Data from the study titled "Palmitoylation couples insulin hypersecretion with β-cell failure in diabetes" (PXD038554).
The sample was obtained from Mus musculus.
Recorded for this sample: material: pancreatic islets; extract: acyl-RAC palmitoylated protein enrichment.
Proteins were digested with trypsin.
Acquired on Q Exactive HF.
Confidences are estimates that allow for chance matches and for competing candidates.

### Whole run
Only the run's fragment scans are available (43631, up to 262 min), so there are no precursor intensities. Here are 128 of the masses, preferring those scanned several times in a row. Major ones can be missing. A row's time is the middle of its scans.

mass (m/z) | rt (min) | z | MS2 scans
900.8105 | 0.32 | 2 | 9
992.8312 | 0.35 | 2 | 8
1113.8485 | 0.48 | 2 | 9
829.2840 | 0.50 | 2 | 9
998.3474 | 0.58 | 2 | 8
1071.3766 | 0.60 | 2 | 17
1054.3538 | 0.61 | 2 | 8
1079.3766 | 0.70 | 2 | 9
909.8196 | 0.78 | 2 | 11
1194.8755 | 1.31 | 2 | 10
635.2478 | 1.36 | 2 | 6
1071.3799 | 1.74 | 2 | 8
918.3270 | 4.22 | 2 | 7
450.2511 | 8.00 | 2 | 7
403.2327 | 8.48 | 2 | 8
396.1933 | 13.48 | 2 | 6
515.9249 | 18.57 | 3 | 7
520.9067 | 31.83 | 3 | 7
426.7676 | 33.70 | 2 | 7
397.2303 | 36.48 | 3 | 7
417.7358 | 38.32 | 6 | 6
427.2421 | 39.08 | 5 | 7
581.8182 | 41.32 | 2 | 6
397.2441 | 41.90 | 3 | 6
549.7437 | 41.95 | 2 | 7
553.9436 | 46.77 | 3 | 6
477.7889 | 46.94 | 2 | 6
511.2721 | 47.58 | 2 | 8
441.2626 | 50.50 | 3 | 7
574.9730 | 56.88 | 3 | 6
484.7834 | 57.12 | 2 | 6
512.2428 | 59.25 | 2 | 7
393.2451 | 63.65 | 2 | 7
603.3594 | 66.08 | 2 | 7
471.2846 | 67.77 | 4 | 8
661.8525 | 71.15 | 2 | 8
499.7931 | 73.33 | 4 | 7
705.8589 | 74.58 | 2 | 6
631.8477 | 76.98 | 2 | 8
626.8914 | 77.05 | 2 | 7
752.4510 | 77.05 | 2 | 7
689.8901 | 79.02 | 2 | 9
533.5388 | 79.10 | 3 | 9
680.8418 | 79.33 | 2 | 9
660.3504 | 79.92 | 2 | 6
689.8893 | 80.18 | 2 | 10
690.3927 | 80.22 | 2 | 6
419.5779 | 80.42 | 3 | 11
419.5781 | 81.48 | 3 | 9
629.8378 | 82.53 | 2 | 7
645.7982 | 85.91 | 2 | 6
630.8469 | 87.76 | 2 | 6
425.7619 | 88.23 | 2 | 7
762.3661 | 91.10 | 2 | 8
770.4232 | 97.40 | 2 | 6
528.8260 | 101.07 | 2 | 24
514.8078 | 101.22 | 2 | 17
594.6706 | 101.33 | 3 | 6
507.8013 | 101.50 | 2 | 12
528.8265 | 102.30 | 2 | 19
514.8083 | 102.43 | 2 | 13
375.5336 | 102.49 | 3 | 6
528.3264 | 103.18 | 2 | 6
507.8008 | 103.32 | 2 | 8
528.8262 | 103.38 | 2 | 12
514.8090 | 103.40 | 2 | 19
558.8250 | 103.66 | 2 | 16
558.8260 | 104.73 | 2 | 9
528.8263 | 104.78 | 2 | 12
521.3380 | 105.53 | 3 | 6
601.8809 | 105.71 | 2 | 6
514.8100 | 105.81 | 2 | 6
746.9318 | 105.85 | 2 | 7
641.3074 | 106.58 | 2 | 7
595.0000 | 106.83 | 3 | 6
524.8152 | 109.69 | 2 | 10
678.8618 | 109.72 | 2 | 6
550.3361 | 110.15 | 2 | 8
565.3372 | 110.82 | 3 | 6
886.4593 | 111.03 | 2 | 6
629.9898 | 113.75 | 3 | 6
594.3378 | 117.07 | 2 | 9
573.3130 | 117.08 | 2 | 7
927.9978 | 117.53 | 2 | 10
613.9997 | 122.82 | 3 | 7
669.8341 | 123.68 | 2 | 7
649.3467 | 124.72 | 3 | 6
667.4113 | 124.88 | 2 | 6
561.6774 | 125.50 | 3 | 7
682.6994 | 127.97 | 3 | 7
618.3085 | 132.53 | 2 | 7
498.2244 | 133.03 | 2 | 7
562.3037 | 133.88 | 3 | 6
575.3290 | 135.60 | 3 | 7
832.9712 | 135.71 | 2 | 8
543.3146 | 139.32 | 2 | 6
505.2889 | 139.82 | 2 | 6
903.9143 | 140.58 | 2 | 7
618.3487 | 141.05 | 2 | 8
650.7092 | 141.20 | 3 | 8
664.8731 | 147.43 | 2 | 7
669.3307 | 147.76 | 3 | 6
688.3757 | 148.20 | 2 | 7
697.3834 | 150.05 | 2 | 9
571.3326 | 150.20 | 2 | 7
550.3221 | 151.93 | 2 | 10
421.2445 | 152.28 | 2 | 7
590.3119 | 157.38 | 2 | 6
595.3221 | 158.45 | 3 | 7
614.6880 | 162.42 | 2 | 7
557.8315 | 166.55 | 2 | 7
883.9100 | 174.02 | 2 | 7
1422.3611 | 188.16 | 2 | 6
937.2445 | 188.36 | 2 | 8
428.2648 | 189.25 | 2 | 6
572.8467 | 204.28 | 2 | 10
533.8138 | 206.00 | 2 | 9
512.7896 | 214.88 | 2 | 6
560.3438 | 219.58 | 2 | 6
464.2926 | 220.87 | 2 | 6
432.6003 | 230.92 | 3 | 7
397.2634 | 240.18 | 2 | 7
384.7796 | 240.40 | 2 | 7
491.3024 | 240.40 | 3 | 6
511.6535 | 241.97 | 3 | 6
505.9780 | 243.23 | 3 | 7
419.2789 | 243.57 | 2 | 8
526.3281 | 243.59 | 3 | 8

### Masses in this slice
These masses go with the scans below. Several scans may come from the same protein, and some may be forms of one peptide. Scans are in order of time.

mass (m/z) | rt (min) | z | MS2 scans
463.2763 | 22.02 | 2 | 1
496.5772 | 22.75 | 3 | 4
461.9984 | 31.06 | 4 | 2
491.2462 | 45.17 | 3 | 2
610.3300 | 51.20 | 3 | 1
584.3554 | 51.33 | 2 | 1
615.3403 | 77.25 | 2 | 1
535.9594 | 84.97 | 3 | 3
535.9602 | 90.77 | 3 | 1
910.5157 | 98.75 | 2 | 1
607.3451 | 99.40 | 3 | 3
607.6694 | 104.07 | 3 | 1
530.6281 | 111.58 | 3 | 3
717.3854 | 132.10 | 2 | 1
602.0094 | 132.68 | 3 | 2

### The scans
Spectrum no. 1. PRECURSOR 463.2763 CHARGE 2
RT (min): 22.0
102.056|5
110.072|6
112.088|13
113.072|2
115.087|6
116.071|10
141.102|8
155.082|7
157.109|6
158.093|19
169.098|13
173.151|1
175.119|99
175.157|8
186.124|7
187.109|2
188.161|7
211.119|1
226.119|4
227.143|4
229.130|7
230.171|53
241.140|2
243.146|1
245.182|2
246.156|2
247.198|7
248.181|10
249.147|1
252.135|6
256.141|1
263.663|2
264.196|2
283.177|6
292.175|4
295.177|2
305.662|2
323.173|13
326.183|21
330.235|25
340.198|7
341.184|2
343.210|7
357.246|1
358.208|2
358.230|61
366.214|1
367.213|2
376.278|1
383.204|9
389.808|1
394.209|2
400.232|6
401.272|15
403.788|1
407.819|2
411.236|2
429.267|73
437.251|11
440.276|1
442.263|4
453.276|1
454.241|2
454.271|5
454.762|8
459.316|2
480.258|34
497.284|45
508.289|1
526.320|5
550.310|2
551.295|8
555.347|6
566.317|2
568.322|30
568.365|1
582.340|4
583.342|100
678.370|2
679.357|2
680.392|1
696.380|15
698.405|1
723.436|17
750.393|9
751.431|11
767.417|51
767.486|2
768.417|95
Call: [TMT6plex]-QAPGPAR - very strong, 99%
What each peak is: [(583.342, "b4"), (175.119, "y1"), (429.267, "b2"), (358.230, "b1"), (230.171, "tag ion"), (497.284, "y5"), (480.258, "y5-NH3"), (568.322, "y6"), (330.235, "a1"), (326.183, "y3-NH3"), (158.093, "y1-NH3"), (723.436, "a6"), (401.272, "a2"), (169.098, "internal AP"), (112.088, "imm. R-NH3"), (323.173, "internal APGP"), (751.431, "b6"), (383.204, "y4-NH3"), (551.295, "y6-NH3"), (454.762, "precursor-NH3 2+"), (141.102, "internal AP-CO"), (343.210, "y3"), (229.130, "y2-NH3"), (155.082, "internal PG"), (252.135, "internal PGP"), (400.232, "y4"), (555.347, "a4"), (157.109, "y1-H2O"), (454.271, "precursor-H2O 2+"), (526.320, "b3"), (226.119, "internal APG"), (566.317, "b4-NH3"), (246.156, "y2"), (680.392, "b5"), (249.147, "y5 2+")]

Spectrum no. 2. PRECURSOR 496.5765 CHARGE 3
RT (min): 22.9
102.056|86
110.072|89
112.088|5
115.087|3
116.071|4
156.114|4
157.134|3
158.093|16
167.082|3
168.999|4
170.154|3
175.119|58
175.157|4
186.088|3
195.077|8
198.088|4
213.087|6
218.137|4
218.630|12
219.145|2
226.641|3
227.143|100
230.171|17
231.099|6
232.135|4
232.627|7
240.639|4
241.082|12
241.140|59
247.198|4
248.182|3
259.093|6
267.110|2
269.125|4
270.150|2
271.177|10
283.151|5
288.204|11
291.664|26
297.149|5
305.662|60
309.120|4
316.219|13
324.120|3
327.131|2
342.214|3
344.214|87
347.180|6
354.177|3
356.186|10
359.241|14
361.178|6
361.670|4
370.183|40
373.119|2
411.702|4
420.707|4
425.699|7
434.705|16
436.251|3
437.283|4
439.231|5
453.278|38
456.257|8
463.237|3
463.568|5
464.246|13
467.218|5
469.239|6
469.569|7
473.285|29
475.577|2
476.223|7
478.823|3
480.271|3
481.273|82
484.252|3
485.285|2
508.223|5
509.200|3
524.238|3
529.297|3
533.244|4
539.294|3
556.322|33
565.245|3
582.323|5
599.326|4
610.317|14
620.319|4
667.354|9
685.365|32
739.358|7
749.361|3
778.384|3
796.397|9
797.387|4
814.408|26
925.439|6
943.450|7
Call: [TMT6plex]-NHEEEM[Oxidation]NALR - very strong, 99%
What each peak is: [(110.072, "imm. H"), (344.214, "b1"), (102.056, "imm. E"), (481.273, "b2"), (305.662, "b3 2+"), (241.140, "b2 2+"), (175.119, "y1"), (370.183, "b4 2+"), (453.278, "a2"), (556.322, "y5-CH4SO"), (685.365, "y6-CH4SO"), (473.285, "y4"), (814.408, "y7-CH4SO"), (230.171, "tag ion"), (158.093, "y1-NH3"), (434.705, "b5 2+"), (610.317, "b3"), (359.241, "y3"), (464.246, "b2-NH3"), (316.219, "a1"), (241.082, "internal EE-H2O"), (288.204, "y2"), (271.177, "y2-NH3"), (456.257, "y4-NH3"), (232.627, "b2-NH3 2+"), (943.450, "y8-CH4SO"), (425.699, "b5-H2O 2+"), (739.358, "b4"), (231.099, "internal EE-CO"), (361.178, "b4-H2O 2+"), (259.093, "internal EE"), (508.223, "b6 2+"), (112.088, "imm. R-NH3"), (582.323, "a3"), (297.149, "b3-NH3 2+"), (620.319, "y5"), (361.670, "b4-NH3 2+"), (232.135, "b2-H2O 2+"), (186.088, "internal NA"), (749.361, "y6"), (342.214, "y3-NH3"), (565.245, "b7 2+"), (267.110, "internal HE")]

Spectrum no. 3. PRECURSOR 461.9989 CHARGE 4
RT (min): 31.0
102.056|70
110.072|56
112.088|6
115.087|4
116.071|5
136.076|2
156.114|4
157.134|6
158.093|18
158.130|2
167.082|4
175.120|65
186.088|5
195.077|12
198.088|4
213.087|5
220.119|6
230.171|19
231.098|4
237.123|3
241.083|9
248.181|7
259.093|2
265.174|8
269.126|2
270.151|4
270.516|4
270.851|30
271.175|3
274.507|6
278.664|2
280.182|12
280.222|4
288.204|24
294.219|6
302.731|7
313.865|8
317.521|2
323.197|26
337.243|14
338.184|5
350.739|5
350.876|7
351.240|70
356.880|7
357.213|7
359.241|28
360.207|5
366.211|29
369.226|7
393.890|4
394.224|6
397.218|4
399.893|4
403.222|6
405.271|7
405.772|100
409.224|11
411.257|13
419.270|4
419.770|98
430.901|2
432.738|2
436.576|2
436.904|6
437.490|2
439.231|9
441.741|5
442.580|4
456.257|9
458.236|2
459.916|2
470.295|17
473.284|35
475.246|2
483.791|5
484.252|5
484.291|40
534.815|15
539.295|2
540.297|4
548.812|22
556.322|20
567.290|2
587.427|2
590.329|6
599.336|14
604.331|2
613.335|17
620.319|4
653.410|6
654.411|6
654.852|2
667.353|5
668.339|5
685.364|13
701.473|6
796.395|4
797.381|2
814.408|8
Compared with scan 2, this peptide measures about 357.26 Da heavier. The peaks in common include that scan's y1, y2, y3, y4 and y5. Shifted by that mass, divided by the ion's charge: scan 2's b1 to 701.473 (b2 here), b2 2+ to 419.770 (b3 2+ here), b3 2+ to 484.291 (b4 2+ here), b4 2+ to 548.812 (b5 2+ here), b5 2+ to 613.335 (b6 2+ here).
Call: [TMT6plex]-K[TMT6plex]NHEEEM[Oxidation]NALR - very strong, 99%
What each peak is: [(419.770, "b3 2+"), (102.056, "imm. E"), (351.240, "b2 2+"), (175.120, "y1"), (110.072, "imm. H"), (484.291, "b4 2+"), (473.284, "y4"), (366.211, "b5 3+"), (359.241, "y3"), (323.197, "b4 3+"), (288.204, "y2"), (548.812, "b5 2+"), (556.322, "y5-CH4SO"), (230.171, "tag ion"), (158.093, "y1-NH3"), (613.335, "b6 2+"), (411.257, "b3-NH3 2+"), (685.364, "y6-CH4SO"), (280.182, "b3 3+"), (409.224, "b6 3+"), (241.083, "internal EE-H2O"), (456.257, "y4-NH3"), (814.408, "y7-CH4SO"), (294.219, "b1 2+"), (112.088, "imm. R-NH3"), (701.473, "b2"), (186.088, "internal NA"), (620.319, "y5"), (540.297, "b5-NH3 2+"), (231.098, "internal EE-CO"), (271.175, "y2-NH3"), (604.331, "b6-H2O 2+"), (587.427, "b1"), (259.093, "internal EE"), (458.236, "b7 3+")]

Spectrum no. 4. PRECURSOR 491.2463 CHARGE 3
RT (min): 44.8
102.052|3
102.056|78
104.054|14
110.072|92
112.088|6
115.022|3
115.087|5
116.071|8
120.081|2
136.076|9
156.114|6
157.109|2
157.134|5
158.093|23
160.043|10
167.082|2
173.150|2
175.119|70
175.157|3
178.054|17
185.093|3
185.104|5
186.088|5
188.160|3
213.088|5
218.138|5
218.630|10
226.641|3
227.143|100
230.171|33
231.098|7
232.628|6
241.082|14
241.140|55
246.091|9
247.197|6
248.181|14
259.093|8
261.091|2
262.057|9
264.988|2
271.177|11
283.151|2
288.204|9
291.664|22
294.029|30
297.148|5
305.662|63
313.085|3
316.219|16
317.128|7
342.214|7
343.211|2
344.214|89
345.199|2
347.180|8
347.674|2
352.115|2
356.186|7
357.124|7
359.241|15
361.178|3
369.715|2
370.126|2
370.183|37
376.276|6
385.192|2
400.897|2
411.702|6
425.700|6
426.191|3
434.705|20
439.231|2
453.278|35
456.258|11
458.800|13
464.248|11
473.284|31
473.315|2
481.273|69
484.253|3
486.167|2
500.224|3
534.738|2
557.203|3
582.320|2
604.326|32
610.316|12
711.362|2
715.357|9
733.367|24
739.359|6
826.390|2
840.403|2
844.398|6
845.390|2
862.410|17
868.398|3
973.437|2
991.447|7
Compared with scan 2, the neutral mass is about 15.99 Da lighter. The peaks in common include scan 2's b3 2+, b4, b4 2+, b5 2+, y1, y2, y3 and y4. Shifted by that mass, divided by the ion's charge: scan 2's b6 2+ to 500.224, y5 to 604.326, y6 to 733.367.
Call: [TMT6plex]-NHEEEMNALR - very strong, 99%
What each peak is: [(110.072, "imm. H"), (344.214, "b1"), (102.056, "imm. E"), (175.119, "y1"), (481.273, "b2"), (305.662, "b3 2+"), (241.140, "b2 2+"), (370.183, "b4 2+"), (453.278, "a2"), (230.171, "tag ion"), (604.326, "y5"), (473.284, "y4"), (733.367, "y6"), (158.093, "y1-NH3"), (434.705, "b5 2+"), (862.410, "y7"), (316.219, "a1"), (359.241, "y3"), (241.082, "internal EE-H2O"), (104.054, "imm. M"), (610.316, "b3"), (464.248, "b2-NH3"), (456.258, "y4-NH3"), (271.177, "y2-NH3"), (715.357, "y6-H2O"), (288.204, "y2"), (246.091, "internal MN"), (259.093, "internal EE"), (991.447, "y8"), (317.128, "internal MNA"), (342.214, "y3-NH3"), (231.098, "internal EE-CO"), (844.398, "y7-H2O"), (739.359, "b4"), (425.700, "b5-H2O 2+"), (112.088, "imm. R-NH3"), (232.628, "b2-NH3 2+"), (186.088, "internal NA"), (297.148, "b3-NH3 2+"), (426.191, "b5-NH3 2+"), (500.224, "b6 2+"), (361.178, "b4-H2O 2+"), (868.398, "b5"), (711.362, "a4"), (261.091, "internal EM"), (840.403, "a5"), (582.320, "a3"), (845.390, "y7-NH3"), (157.109, "y1-H2O"), (973.437, "y8-H2O")]

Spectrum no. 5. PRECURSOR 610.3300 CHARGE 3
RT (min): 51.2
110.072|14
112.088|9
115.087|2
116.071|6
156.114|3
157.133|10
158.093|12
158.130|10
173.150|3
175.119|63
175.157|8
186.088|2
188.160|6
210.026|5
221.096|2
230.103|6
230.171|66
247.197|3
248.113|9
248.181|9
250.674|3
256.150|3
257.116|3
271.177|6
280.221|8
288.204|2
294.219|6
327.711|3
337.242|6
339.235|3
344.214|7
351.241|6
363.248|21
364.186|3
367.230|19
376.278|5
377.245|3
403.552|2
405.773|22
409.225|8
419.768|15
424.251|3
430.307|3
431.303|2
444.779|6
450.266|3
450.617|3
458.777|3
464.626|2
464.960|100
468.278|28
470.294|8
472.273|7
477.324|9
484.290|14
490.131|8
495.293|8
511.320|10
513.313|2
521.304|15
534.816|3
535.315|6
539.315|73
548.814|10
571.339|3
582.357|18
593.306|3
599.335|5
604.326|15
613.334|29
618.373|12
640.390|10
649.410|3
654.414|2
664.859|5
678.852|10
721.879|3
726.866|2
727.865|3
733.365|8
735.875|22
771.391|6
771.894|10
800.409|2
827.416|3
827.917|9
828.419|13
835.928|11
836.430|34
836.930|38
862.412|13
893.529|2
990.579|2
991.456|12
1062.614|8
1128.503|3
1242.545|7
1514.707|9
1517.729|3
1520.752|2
Against scan 3, this peptide measures about 16.00 Da lighter. The peaks in common include that scan's b1 2+, b2 2+, b3 2+, b4 2+, b5 2+, b6 2+, y1 and y2. Shifted by that mass: scan 3's y5 to 604.326.
Call: [TMT6plex]-K[TMT6plex]NHEEEMNALR - very strong, 99%
What each peak is: [(230.171, "tag ion"), (175.119, "y1"), (613.334, "b6 2+"), (735.875, "b8 2+"), (604.326, "y5"), (419.768, "b3 2+"), (110.072, "imm. H"), (484.290, "b4 2+"), (862.412, "y7"), (158.093, "y1-NH3"), (991.456, "y8"), (548.814, "b5 2+"), (771.894, "b9 2+ isotope"), (678.852, "b7 2+"), (112.088, "imm. R-NH3"), (733.365, "y6"), (1242.545, "y10"), (294.219, "b1 2+"), (771.391, "b9 2+"), (351.241, "b2 2+"), (271.177, "y2-NH3"), (1128.503, "y9"), (726.866, "b8-H2O 2+"), (288.204, "y2")]

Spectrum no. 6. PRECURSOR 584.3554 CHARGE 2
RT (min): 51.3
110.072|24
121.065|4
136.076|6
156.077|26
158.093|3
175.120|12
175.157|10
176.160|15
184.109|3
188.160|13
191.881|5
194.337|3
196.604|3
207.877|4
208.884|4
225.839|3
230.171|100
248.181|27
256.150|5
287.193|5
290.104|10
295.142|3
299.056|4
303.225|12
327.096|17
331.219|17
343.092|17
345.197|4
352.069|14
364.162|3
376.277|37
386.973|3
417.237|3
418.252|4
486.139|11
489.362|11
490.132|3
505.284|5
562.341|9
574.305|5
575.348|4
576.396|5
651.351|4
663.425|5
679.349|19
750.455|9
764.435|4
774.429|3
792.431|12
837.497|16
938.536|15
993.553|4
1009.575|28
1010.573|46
Call: [TMT6plex]-TSSSSIK[TMT6plex] - very strong, 99%
What each peak is: [(230.171, "tag ion"), (376.277, "y1"), (679.349, "b5"), (331.219, "b1"), (837.497, "y6"), (303.225, "a1"), (792.431, "b6"), (489.362, "y2"), (750.455, "y5"), (663.425, "y4"), (574.305, "b4-H2O"), (576.396, "y3"), (505.284, "b3"), (764.435, "a6"), (575.348, "precursor-H2O 2+"), (418.252, "b2"), (651.351, "a5"), (774.429, "b6-H2O")]

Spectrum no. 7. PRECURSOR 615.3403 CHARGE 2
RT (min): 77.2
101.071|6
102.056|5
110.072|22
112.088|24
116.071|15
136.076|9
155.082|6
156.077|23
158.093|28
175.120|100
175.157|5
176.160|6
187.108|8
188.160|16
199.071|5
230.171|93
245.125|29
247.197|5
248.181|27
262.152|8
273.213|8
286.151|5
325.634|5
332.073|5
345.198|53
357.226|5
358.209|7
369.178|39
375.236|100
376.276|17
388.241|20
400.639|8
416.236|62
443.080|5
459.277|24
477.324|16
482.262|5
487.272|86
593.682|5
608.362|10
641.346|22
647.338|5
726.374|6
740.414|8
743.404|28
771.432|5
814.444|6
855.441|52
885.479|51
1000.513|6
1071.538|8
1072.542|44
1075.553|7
Call: [TMT6plex]-DAAPGVDLSR - very strong, 99%
What each peak is: [(375.236, "y3"), (175.120, "y1"), (230.171, "tag ion"), (487.272, "b3"), (416.236, "b2"), (345.198, "b1"), (855.441, "b7"), (885.479, "y9"), (369.178, "internal PGVD"), (245.125, "y2-NH3"), (158.093, "y1-NH3"), (743.404, "y7"), (459.277, "a3"), (112.088, "imm. R-NH3"), (641.346, "b5"), (388.241, "a2"), (262.152, "y2"), (740.414, "b6"), (358.209, "y3-NH3"), (814.444, "y8"), (726.374, "y7-NH3"), (155.082, "internal PG"), (482.262, "internal PGVDL"), (357.226, "y3-H2O")]

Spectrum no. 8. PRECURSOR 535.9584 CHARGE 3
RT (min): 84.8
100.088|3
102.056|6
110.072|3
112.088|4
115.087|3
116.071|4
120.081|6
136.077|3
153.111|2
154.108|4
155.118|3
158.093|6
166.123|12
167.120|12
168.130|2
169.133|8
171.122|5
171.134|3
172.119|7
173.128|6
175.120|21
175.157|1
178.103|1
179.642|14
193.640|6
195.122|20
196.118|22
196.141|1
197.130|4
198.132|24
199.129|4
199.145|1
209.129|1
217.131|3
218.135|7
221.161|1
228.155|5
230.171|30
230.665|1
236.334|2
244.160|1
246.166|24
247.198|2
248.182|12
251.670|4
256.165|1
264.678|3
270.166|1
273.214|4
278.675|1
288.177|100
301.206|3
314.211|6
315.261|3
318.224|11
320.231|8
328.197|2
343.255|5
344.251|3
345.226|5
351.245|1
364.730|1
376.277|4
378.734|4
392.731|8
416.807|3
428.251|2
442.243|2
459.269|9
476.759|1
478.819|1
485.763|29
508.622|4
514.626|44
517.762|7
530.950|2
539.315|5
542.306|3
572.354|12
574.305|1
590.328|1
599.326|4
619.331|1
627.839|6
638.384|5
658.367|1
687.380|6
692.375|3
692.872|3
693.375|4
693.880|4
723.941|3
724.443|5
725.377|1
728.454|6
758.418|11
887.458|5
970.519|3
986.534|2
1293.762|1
Call: [TMT6plex]-RM[Oxidation]SVEADINGLR - strong, 90%
What each peak is: [(514.626, "precursor-CH4SO 3+"), (230.171, "tag ion"), (175.120, "y1"), (572.354, "y5"), (758.418, "y7"), (459.269, "y4"), (517.762, "b7 2+"), (193.640, "b1 2+"), (158.093, "y1-NH3"), (687.380, "y6"), (102.056, "imm. E"), (345.226, "y3"), (887.458, "y8"), (112.088, "imm. R-NH3"), (970.519, "b7-CH4SO"), (442.243, "y4-NH3"), (986.534, "y9"), (328.197, "y3-NH3"), (574.305, "b8 2+")]

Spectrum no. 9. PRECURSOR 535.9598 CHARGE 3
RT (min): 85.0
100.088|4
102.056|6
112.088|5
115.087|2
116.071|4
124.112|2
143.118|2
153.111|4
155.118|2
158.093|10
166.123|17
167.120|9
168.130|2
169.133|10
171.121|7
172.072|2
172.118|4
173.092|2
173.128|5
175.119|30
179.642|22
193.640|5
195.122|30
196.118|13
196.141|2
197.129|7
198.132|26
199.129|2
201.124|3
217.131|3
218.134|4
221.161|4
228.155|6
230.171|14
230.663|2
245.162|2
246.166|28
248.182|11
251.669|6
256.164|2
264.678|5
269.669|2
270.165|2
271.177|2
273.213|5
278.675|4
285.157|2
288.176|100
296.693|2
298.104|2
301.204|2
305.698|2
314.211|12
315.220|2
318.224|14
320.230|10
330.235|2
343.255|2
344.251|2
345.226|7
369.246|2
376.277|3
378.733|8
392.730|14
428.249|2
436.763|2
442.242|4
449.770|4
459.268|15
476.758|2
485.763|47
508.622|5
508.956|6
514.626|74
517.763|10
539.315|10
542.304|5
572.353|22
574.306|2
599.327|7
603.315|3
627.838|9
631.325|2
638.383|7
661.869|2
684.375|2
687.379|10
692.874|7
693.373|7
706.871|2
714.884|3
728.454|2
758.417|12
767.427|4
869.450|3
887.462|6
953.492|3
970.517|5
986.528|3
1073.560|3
The same precursor as scan 8 and at about the same time. Recurring here: scan 8's y1, y3, y4, y5, y6, y7, y8 and y9.
Call: [TMT6plex]-RM[Oxidation]SVEADINGLR - very strong, 99%
What each peak is: [(514.626, "precursor-CH4SO 3+"), (175.119, "y1"), (572.353, "y5"), (459.268, "y4"), (230.171, "tag ion"), (758.417, "y7"), (687.379, "y6"), (517.763, "b7 2+"), (158.093, "y1-NH3"), (345.226, "y3"), (887.462, "y8"), (102.056, "imm. E"), (970.517, "b7-CH4SO"), (193.640, "b1 2+"), (112.088, "imm. R-NH3"), (442.242, "y4-NH3"), (1073.560, "y10"), (986.528, "y9"), (869.450, "y8-H2O"), (603.315, "b3-NH3"), (631.325, "b9 2+"), (271.177, "y2-NH3"), (574.306, "b8 2+")]

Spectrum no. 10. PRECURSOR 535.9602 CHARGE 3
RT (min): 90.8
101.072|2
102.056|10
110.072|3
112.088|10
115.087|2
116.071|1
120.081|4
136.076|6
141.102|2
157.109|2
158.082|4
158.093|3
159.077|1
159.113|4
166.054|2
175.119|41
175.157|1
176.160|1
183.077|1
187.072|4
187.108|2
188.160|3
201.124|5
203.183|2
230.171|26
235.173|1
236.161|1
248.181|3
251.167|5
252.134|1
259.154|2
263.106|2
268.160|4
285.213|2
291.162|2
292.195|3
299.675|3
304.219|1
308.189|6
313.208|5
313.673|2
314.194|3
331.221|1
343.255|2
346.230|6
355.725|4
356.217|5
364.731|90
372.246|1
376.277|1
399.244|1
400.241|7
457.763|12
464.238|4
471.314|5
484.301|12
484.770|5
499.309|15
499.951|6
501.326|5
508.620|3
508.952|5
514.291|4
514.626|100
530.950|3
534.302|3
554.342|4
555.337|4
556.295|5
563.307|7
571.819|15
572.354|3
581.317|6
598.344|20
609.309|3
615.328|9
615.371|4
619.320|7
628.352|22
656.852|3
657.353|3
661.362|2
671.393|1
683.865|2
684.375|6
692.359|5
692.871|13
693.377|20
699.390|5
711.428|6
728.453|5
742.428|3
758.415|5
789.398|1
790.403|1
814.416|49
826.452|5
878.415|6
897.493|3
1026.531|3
Call: [TMT6plex]-M[Oxidation]SVEADINGLRR - very strong, 99%
What each peak is: [(514.626, "precursor-CH4SO 3+"), (364.731, "y6 2+"), (814.416, "b6-CH4SO"), (175.119, "y1"), (230.171, "tag ion"), (628.352, "b4-CH4SO"), (598.344, "y5-NH3"), (499.309, "b3-CH4SO"), (571.819, "y10 2+"), (457.763, "y8 2+"), (484.301, "y4-NH3"), (112.088, "imm. R-NH3"), (102.056, "imm. E"), (563.307, "b3"), (400.241, "b2-CH4SO"), (308.189, "y5 2+"), (711.428, "y6-NH3"), (878.415, "b6"), (356.217, "y6-NH3 2+"), (699.390, "b5-CH4SO"), (728.453, "y6"), (826.452, "y7-NH3"), (501.326, "y4"), (313.208, "y2-H2O"), (251.167, "y4 2+"), (615.371, "y5"), (464.238, "b2"), (299.675, "y5-NH3 2+"), (897.493, "y8-NH3"), (1026.531, "y9-NH3"), (158.093, "y1-NH3"), (314.194, "y2-NH3"), (157.109, "y1-H2O"), (331.221, "y2")]

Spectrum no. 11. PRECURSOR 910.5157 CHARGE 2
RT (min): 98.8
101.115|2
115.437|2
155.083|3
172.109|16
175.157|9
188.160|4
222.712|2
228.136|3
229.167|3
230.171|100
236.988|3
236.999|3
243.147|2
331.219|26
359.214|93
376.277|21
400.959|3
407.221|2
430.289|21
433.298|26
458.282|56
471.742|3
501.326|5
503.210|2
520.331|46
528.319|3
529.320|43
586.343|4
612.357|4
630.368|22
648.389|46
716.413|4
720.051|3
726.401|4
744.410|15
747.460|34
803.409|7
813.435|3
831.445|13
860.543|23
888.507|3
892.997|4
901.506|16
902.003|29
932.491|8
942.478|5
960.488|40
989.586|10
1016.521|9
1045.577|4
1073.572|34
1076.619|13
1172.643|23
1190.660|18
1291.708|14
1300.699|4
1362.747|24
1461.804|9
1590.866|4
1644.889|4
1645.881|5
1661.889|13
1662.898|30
Call: [TMT6plex]-EVATNSELVQSGK[TMT6plex] - very strong, 99%
What each peak is: [(230.171, "tag ion"), (359.214, "b1"), (458.282, "b2"), (520.331, "y3"), (648.389, "y4"), (529.320, "b3"), (960.488, "b7"), (747.460, "y5"), (1073.572, "b8"), (902.003, "precursor-NH3 2+"), (433.298, "y2"), (331.219, "a1"), (1362.747, "y11"), (1172.643, "b9"), (860.543, "y6"), (630.368, "b4"), (430.289, "a2"), (376.277, "y1"), (1190.660, "y9"), (901.506, "precursor-H2O 2+"), (744.410, "b5"), (1291.708, "y10"), (831.445, "b6"), (1076.619, "y8"), (989.586, "y7"), (1461.804, "y12"), (932.491, "a7"), (942.478, "b7-H2O"), (501.326, "a3"), (1300.699, "b10"), (1045.577, "a8"), (726.401, "b5-H2O"), (716.413, "a5"), (612.357, "b4-H2O"), (813.435, "b6-H2O"), (228.136, "internal VQ")]

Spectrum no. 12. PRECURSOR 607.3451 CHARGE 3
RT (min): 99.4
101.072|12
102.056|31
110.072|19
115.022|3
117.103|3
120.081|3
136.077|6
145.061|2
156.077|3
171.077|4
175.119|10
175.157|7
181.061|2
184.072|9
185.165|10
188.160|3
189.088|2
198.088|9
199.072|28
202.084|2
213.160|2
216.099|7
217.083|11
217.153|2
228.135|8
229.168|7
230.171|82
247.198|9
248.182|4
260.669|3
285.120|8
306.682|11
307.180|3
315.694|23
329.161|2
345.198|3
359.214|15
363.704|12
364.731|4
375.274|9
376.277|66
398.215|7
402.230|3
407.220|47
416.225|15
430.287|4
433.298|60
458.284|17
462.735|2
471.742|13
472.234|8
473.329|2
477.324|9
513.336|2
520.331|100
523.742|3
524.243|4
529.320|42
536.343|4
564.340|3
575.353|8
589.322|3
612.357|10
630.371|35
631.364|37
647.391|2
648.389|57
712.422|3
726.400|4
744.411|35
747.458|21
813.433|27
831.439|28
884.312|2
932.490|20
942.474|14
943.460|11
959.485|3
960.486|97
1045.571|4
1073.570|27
Same neutral mass as scan 11, in a different charge state. Recurring here: scan 11's b6, b7, b8, y1, y2, y3, y4 and y5.
Call: [TMT6plex]-EVATNSELVQSGK[TMT6plex] - very strong, 99%
What each peak is: [(520.331, "y3"), (960.486, "b7"), (230.171, "tag ion"), (376.277, "y1"), (433.298, "y2"), (648.389, "y4"), (529.320, "b3"), (631.364, "y4-NH3"), (630.371, "b4"), (744.411, "b5"), (102.056, "imm. E"), (831.439, "b6"), (199.072, "internal SE-H2O"), (1073.570, "b8"), (813.433, "b6-H2O"), (315.694, "y4-H2O 2+"), (747.458, "y5"), (932.490, "a7"), (458.284, "b2"), (359.214, "b1"), (942.474, "b7-H2O"), (101.072, "imm. Q"), (217.083, "internal SE"), (943.460, "b7-NH3"), (185.165, "internal LV-CO"), (612.357, "b4-H2O"), (198.088, "internal TN-H2O"), (184.072, "internal NS-H2O"), (228.135, "internal VQ"), (216.099, "internal TN"), (430.287, "a2"), (726.400, "b5-H2O"), (1045.571, "a8"), (260.669, "y3 2+"), (145.061, "internal SG"), (213.160, "internal LV"), (217.153, "y2 2+"), (189.088, "internal SE-CO"), (202.084, "internal NS")]

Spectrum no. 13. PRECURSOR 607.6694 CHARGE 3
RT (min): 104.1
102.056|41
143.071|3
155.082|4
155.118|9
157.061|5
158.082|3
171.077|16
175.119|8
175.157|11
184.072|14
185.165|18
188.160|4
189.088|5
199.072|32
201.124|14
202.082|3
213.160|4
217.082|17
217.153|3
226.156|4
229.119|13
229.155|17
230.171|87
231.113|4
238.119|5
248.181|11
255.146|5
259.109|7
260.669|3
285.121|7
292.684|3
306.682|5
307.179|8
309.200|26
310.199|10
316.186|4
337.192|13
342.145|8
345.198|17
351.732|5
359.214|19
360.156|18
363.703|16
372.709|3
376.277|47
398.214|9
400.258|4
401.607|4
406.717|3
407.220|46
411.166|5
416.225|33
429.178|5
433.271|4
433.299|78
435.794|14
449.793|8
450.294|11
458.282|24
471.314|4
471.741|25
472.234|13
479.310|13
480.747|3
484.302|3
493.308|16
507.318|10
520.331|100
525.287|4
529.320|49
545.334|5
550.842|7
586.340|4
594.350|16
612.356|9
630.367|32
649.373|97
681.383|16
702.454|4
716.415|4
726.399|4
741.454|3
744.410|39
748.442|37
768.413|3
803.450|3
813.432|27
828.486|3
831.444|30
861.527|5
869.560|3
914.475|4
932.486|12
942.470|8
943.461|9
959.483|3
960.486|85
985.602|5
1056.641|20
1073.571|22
Against scan 11, this peptide measures about 0.97 Da heavier. Recurring here: scan 11's b4, b5, b6, b7, b8, y1, y2 and y3. Moved by the same mass: that scan's y4 to 649.373, y5 to 748.442, y6 to 861.527.
Call: [TMT6plex]-EVATNSELVQ[Deamidated]SGK[TMT6plex] - very strong, 99%
What each peak is: [(520.331, "y3"), (649.373, "y4"), (230.171, "tag ion"), (960.486, "b7"), (433.299, "y2"), (529.320, "b3"), (376.277, "y1"), (102.056, "imm. E"), (744.410, "b5"), (748.442, "y5"), (630.367, "b4"), (199.072, "internal SE-H2O"), (831.444, "b6"), (813.432, "b6-H2O"), (458.282, "b2"), (1073.571, "b8"), (359.214, "b1"), (185.165, "internal LV-CO"), (217.082, "internal SE"), (201.124, "internal VQ[Deamidated]-CO"), (184.072, "internal NS-H2O"), (229.119, "internal VQ[Deamidated]"), (932.486, "a7"), (943.461, "b7-NH3"), (612.356, "b4-H2O"), (942.470, "b7-H2O"), (189.088, "internal SE-CO"), (861.527, "y6"), (316.186, "y4-H2O 2+"), (213.160, "internal LV"), (726.399, "b5-H2O"), (716.415, "a5"), (803.450, "a6"), (260.669, "y3 2+"), (202.082, "internal NS"), (217.153, "y2 2+")]

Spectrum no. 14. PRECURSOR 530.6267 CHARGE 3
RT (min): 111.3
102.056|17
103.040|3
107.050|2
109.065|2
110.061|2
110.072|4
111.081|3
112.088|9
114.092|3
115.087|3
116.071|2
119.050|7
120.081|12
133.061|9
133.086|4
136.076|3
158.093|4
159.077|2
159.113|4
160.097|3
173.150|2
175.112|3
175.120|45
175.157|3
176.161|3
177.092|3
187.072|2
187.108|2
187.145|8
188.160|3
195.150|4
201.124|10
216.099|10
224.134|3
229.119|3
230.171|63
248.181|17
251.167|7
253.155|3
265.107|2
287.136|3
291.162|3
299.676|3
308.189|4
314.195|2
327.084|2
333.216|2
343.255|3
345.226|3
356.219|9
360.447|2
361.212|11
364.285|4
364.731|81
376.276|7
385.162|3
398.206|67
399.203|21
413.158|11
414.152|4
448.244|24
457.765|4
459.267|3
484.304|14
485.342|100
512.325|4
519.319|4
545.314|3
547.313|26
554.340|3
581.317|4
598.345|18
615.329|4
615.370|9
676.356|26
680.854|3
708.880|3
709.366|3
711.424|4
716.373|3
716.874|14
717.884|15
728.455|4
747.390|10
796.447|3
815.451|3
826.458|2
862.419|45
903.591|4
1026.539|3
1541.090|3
Compared with scan 10, this peptide measures about 16.00 Da lighter. Shared peaks include that scan's y1, y4 2+, y5, y5 2+, y6, y6 2+ and y8 2+. Shifted by that mass: that scan's b2 to 448.244, b3 to 547.313, b6 to 862.419.
Call: [TMT6plex]-MSVEADINGLRR - very strong, 99%
What each peak is: [(364.731, "y6 2+"), (230.171, "tag ion"), (175.120, "y1"), (862.419, "b6"), (676.356, "b4"), (547.313, "b3"), (448.244, "b2"), (598.345, "y5-NH3"), (102.056, "imm. E"), (484.304, "y4-NH3"), (361.212, "b1"), (201.124, "internal VE-CO"), (747.390, "b5"), (112.088, "imm. R-NH3"), (356.219, "y6-NH3 2+"), (615.370, "y5"), (251.167, "y4 2+"), (308.189, "y5 2+"), (457.765, "y8 2+"), (711.424, "y6-NH3"), (519.319, "a3"), (158.093, "y1-NH3"), (159.113, "internal SV-CO"), (728.455, "y6"), (1026.539, "y9-NH3"), (299.676, "y5-NH3 2+"), (229.119, "internal VE"), (187.072, "internal AD"), (826.458, "y7-NH3"), (159.077, "internal AD-CO"), (187.108, "internal SV"), (314.195, "y2-NH3"), (333.216, "a1")]

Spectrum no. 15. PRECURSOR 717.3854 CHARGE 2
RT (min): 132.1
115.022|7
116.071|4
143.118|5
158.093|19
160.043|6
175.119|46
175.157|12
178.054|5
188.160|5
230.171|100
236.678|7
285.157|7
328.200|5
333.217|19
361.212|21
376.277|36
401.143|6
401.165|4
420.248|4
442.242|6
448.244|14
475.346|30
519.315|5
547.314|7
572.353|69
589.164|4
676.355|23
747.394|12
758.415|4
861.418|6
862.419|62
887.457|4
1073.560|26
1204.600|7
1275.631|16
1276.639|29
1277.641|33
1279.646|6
Against scan 14, this peptide measures about 156.10 Da lighter. The peaks in common include scan 14's b1, b2, b3, b4, b5, b6 and y1. Moved by the same mass: scan 14's y6 to 572.353 (y5 here).
Call: [TMT6plex]-MSVEADINGLR - very strong, 99%
What each peak is: [(230.171, "tag ion"), (572.353, "y5"), (862.419, "b6"), (175.119, "y1"), (1073.560, "y10"), (676.355, "b4"), (361.212, "b1"), (333.217, "a1"), (158.093, "y1-NH3"), (448.244, "b2"), (747.394, "b5"), (285.157, "internal ING"), (547.314, "b3"), (442.242, "y4-NH3"), (328.200, "y3-NH3"), (519.315, "a3"), (887.457, "y8"), (758.415, "y7"), (420.248, "a2")]

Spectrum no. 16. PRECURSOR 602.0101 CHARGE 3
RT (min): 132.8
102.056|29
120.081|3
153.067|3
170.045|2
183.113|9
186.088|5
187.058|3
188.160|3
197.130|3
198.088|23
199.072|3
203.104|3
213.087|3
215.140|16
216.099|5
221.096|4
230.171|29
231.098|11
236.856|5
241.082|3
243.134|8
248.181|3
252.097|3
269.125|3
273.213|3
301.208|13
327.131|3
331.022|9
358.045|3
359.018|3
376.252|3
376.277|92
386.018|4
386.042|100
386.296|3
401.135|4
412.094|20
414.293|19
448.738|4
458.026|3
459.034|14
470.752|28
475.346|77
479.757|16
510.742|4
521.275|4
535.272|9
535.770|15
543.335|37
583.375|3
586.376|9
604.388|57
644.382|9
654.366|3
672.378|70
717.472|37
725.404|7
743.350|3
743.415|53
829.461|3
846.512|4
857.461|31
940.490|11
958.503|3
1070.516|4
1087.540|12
Call: [TMT6plex]-ALEEANTELEVK[TMT6plex] - very strong, 99%
What each peak is: [(376.277, "y1"), (475.346, "y2"), (672.378, "b4"), (604.388, "y3"), (743.415, "b5"), (717.472, "y4"), (543.335, "b3"), (857.461, "b6"), (230.171, "tag ion"), (102.056, "imm. E"), (198.088, "internal NT-H2O"), (414.293, "b2"), (215.140, "internal LE-CO"), (301.208, "b1"), (1087.540, "b8"), (231.098, "internal TE"), (940.490, "b7-H2O"), (586.376, "y3-H2O"), (644.382, "a4"), (243.134, "internal LE"), (725.404, "b5-H2O"), (216.099, "internal NT"), (186.088, "internal AN"), (846.512, "y5"), (1070.516, "b8-NH3"), (203.104, "internal TE-CO"), (654.366, "b4-H2O"), (386.296, "a2"), (273.213, "a1"), (958.503, "b7"), (829.461, "a6"), (213.087, "internal TE-H2O")]

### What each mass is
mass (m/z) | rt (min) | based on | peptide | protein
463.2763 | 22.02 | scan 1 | [TMT6plex]-QAPGPAR | Krt17 (or a close relative), a contaminant
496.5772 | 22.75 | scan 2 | [TMT6plex]-NHEEEM[Oxidation]NALR | Krt17 (or a close relative), a contaminant
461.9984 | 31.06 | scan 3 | [TMT6plex]-K[TMT6plex]NHEEEM[Oxidation]NALR | Krt17 (or a close relative), a contaminant
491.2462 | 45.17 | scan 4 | [TMT6plex]-NHEEEMNALR | Krt17 (or a close relative), a contaminant
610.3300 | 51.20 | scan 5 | [TMT6plex]-K[TMT6plex]NHEEEMNALR | Krt17 (or a close relative), a contaminant
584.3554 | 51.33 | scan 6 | [TMT6plex]-TSSSSIK[TMT6plex] | Krt17 (or a close relative), a contaminant
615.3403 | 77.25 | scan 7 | [TMT6plex]-DAAPGVDLSR | Krt17 (or a close relative), a contaminant
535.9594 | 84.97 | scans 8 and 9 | [TMT6plex]-RM[Oxidation]SVEADINGLR | Krt17 (or a close relative), a contaminant
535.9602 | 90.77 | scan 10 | [TMT6plex]-M[Oxidation]SVEADINGLRR | Krt17 (or a close relative), a contaminant
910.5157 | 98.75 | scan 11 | [TMT6plex]-EVATNSELVQSGK[TMT6plex] | Krt17 (or a close relative), a contaminant
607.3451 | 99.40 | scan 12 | [TMT6plex]-EVATNSELVQSGK[TMT6plex] | Krt17 (or a close relative), a contaminant
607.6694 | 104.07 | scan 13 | [TMT6plex]-EVATNSELVQ[Deamidated]SGK[TMT6plex] | Krt17 (or a close relative), a contaminant
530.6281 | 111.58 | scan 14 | [TMT6plex]-MSVEADINGLRR | Krt17 (or a close relative), a contaminant
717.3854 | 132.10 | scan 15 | [TMT6plex]-MSVEADINGLR | Krt17 (or a close relative), a contaminant
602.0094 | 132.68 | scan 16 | [TMT6plex]-ALEEANTELEVK[TMT6plex] | Krt17 (or a close relative), a contaminant

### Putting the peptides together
- Scans 1, 2, 3, 4, 5, 6, 7, 8, 9, 10, 11, 12, 13, 14, 15 and 16: 10 peptides of Keratin, type I cytoskeletal 17 (Krt17, Q9QWL7), a common contaminant. These scans cover residues 9-15, 104-115, 123-129, 180-192, 220-230, 242-251 and 285-297 of its 433 residues. 8 of the peptides could also come from a close relative.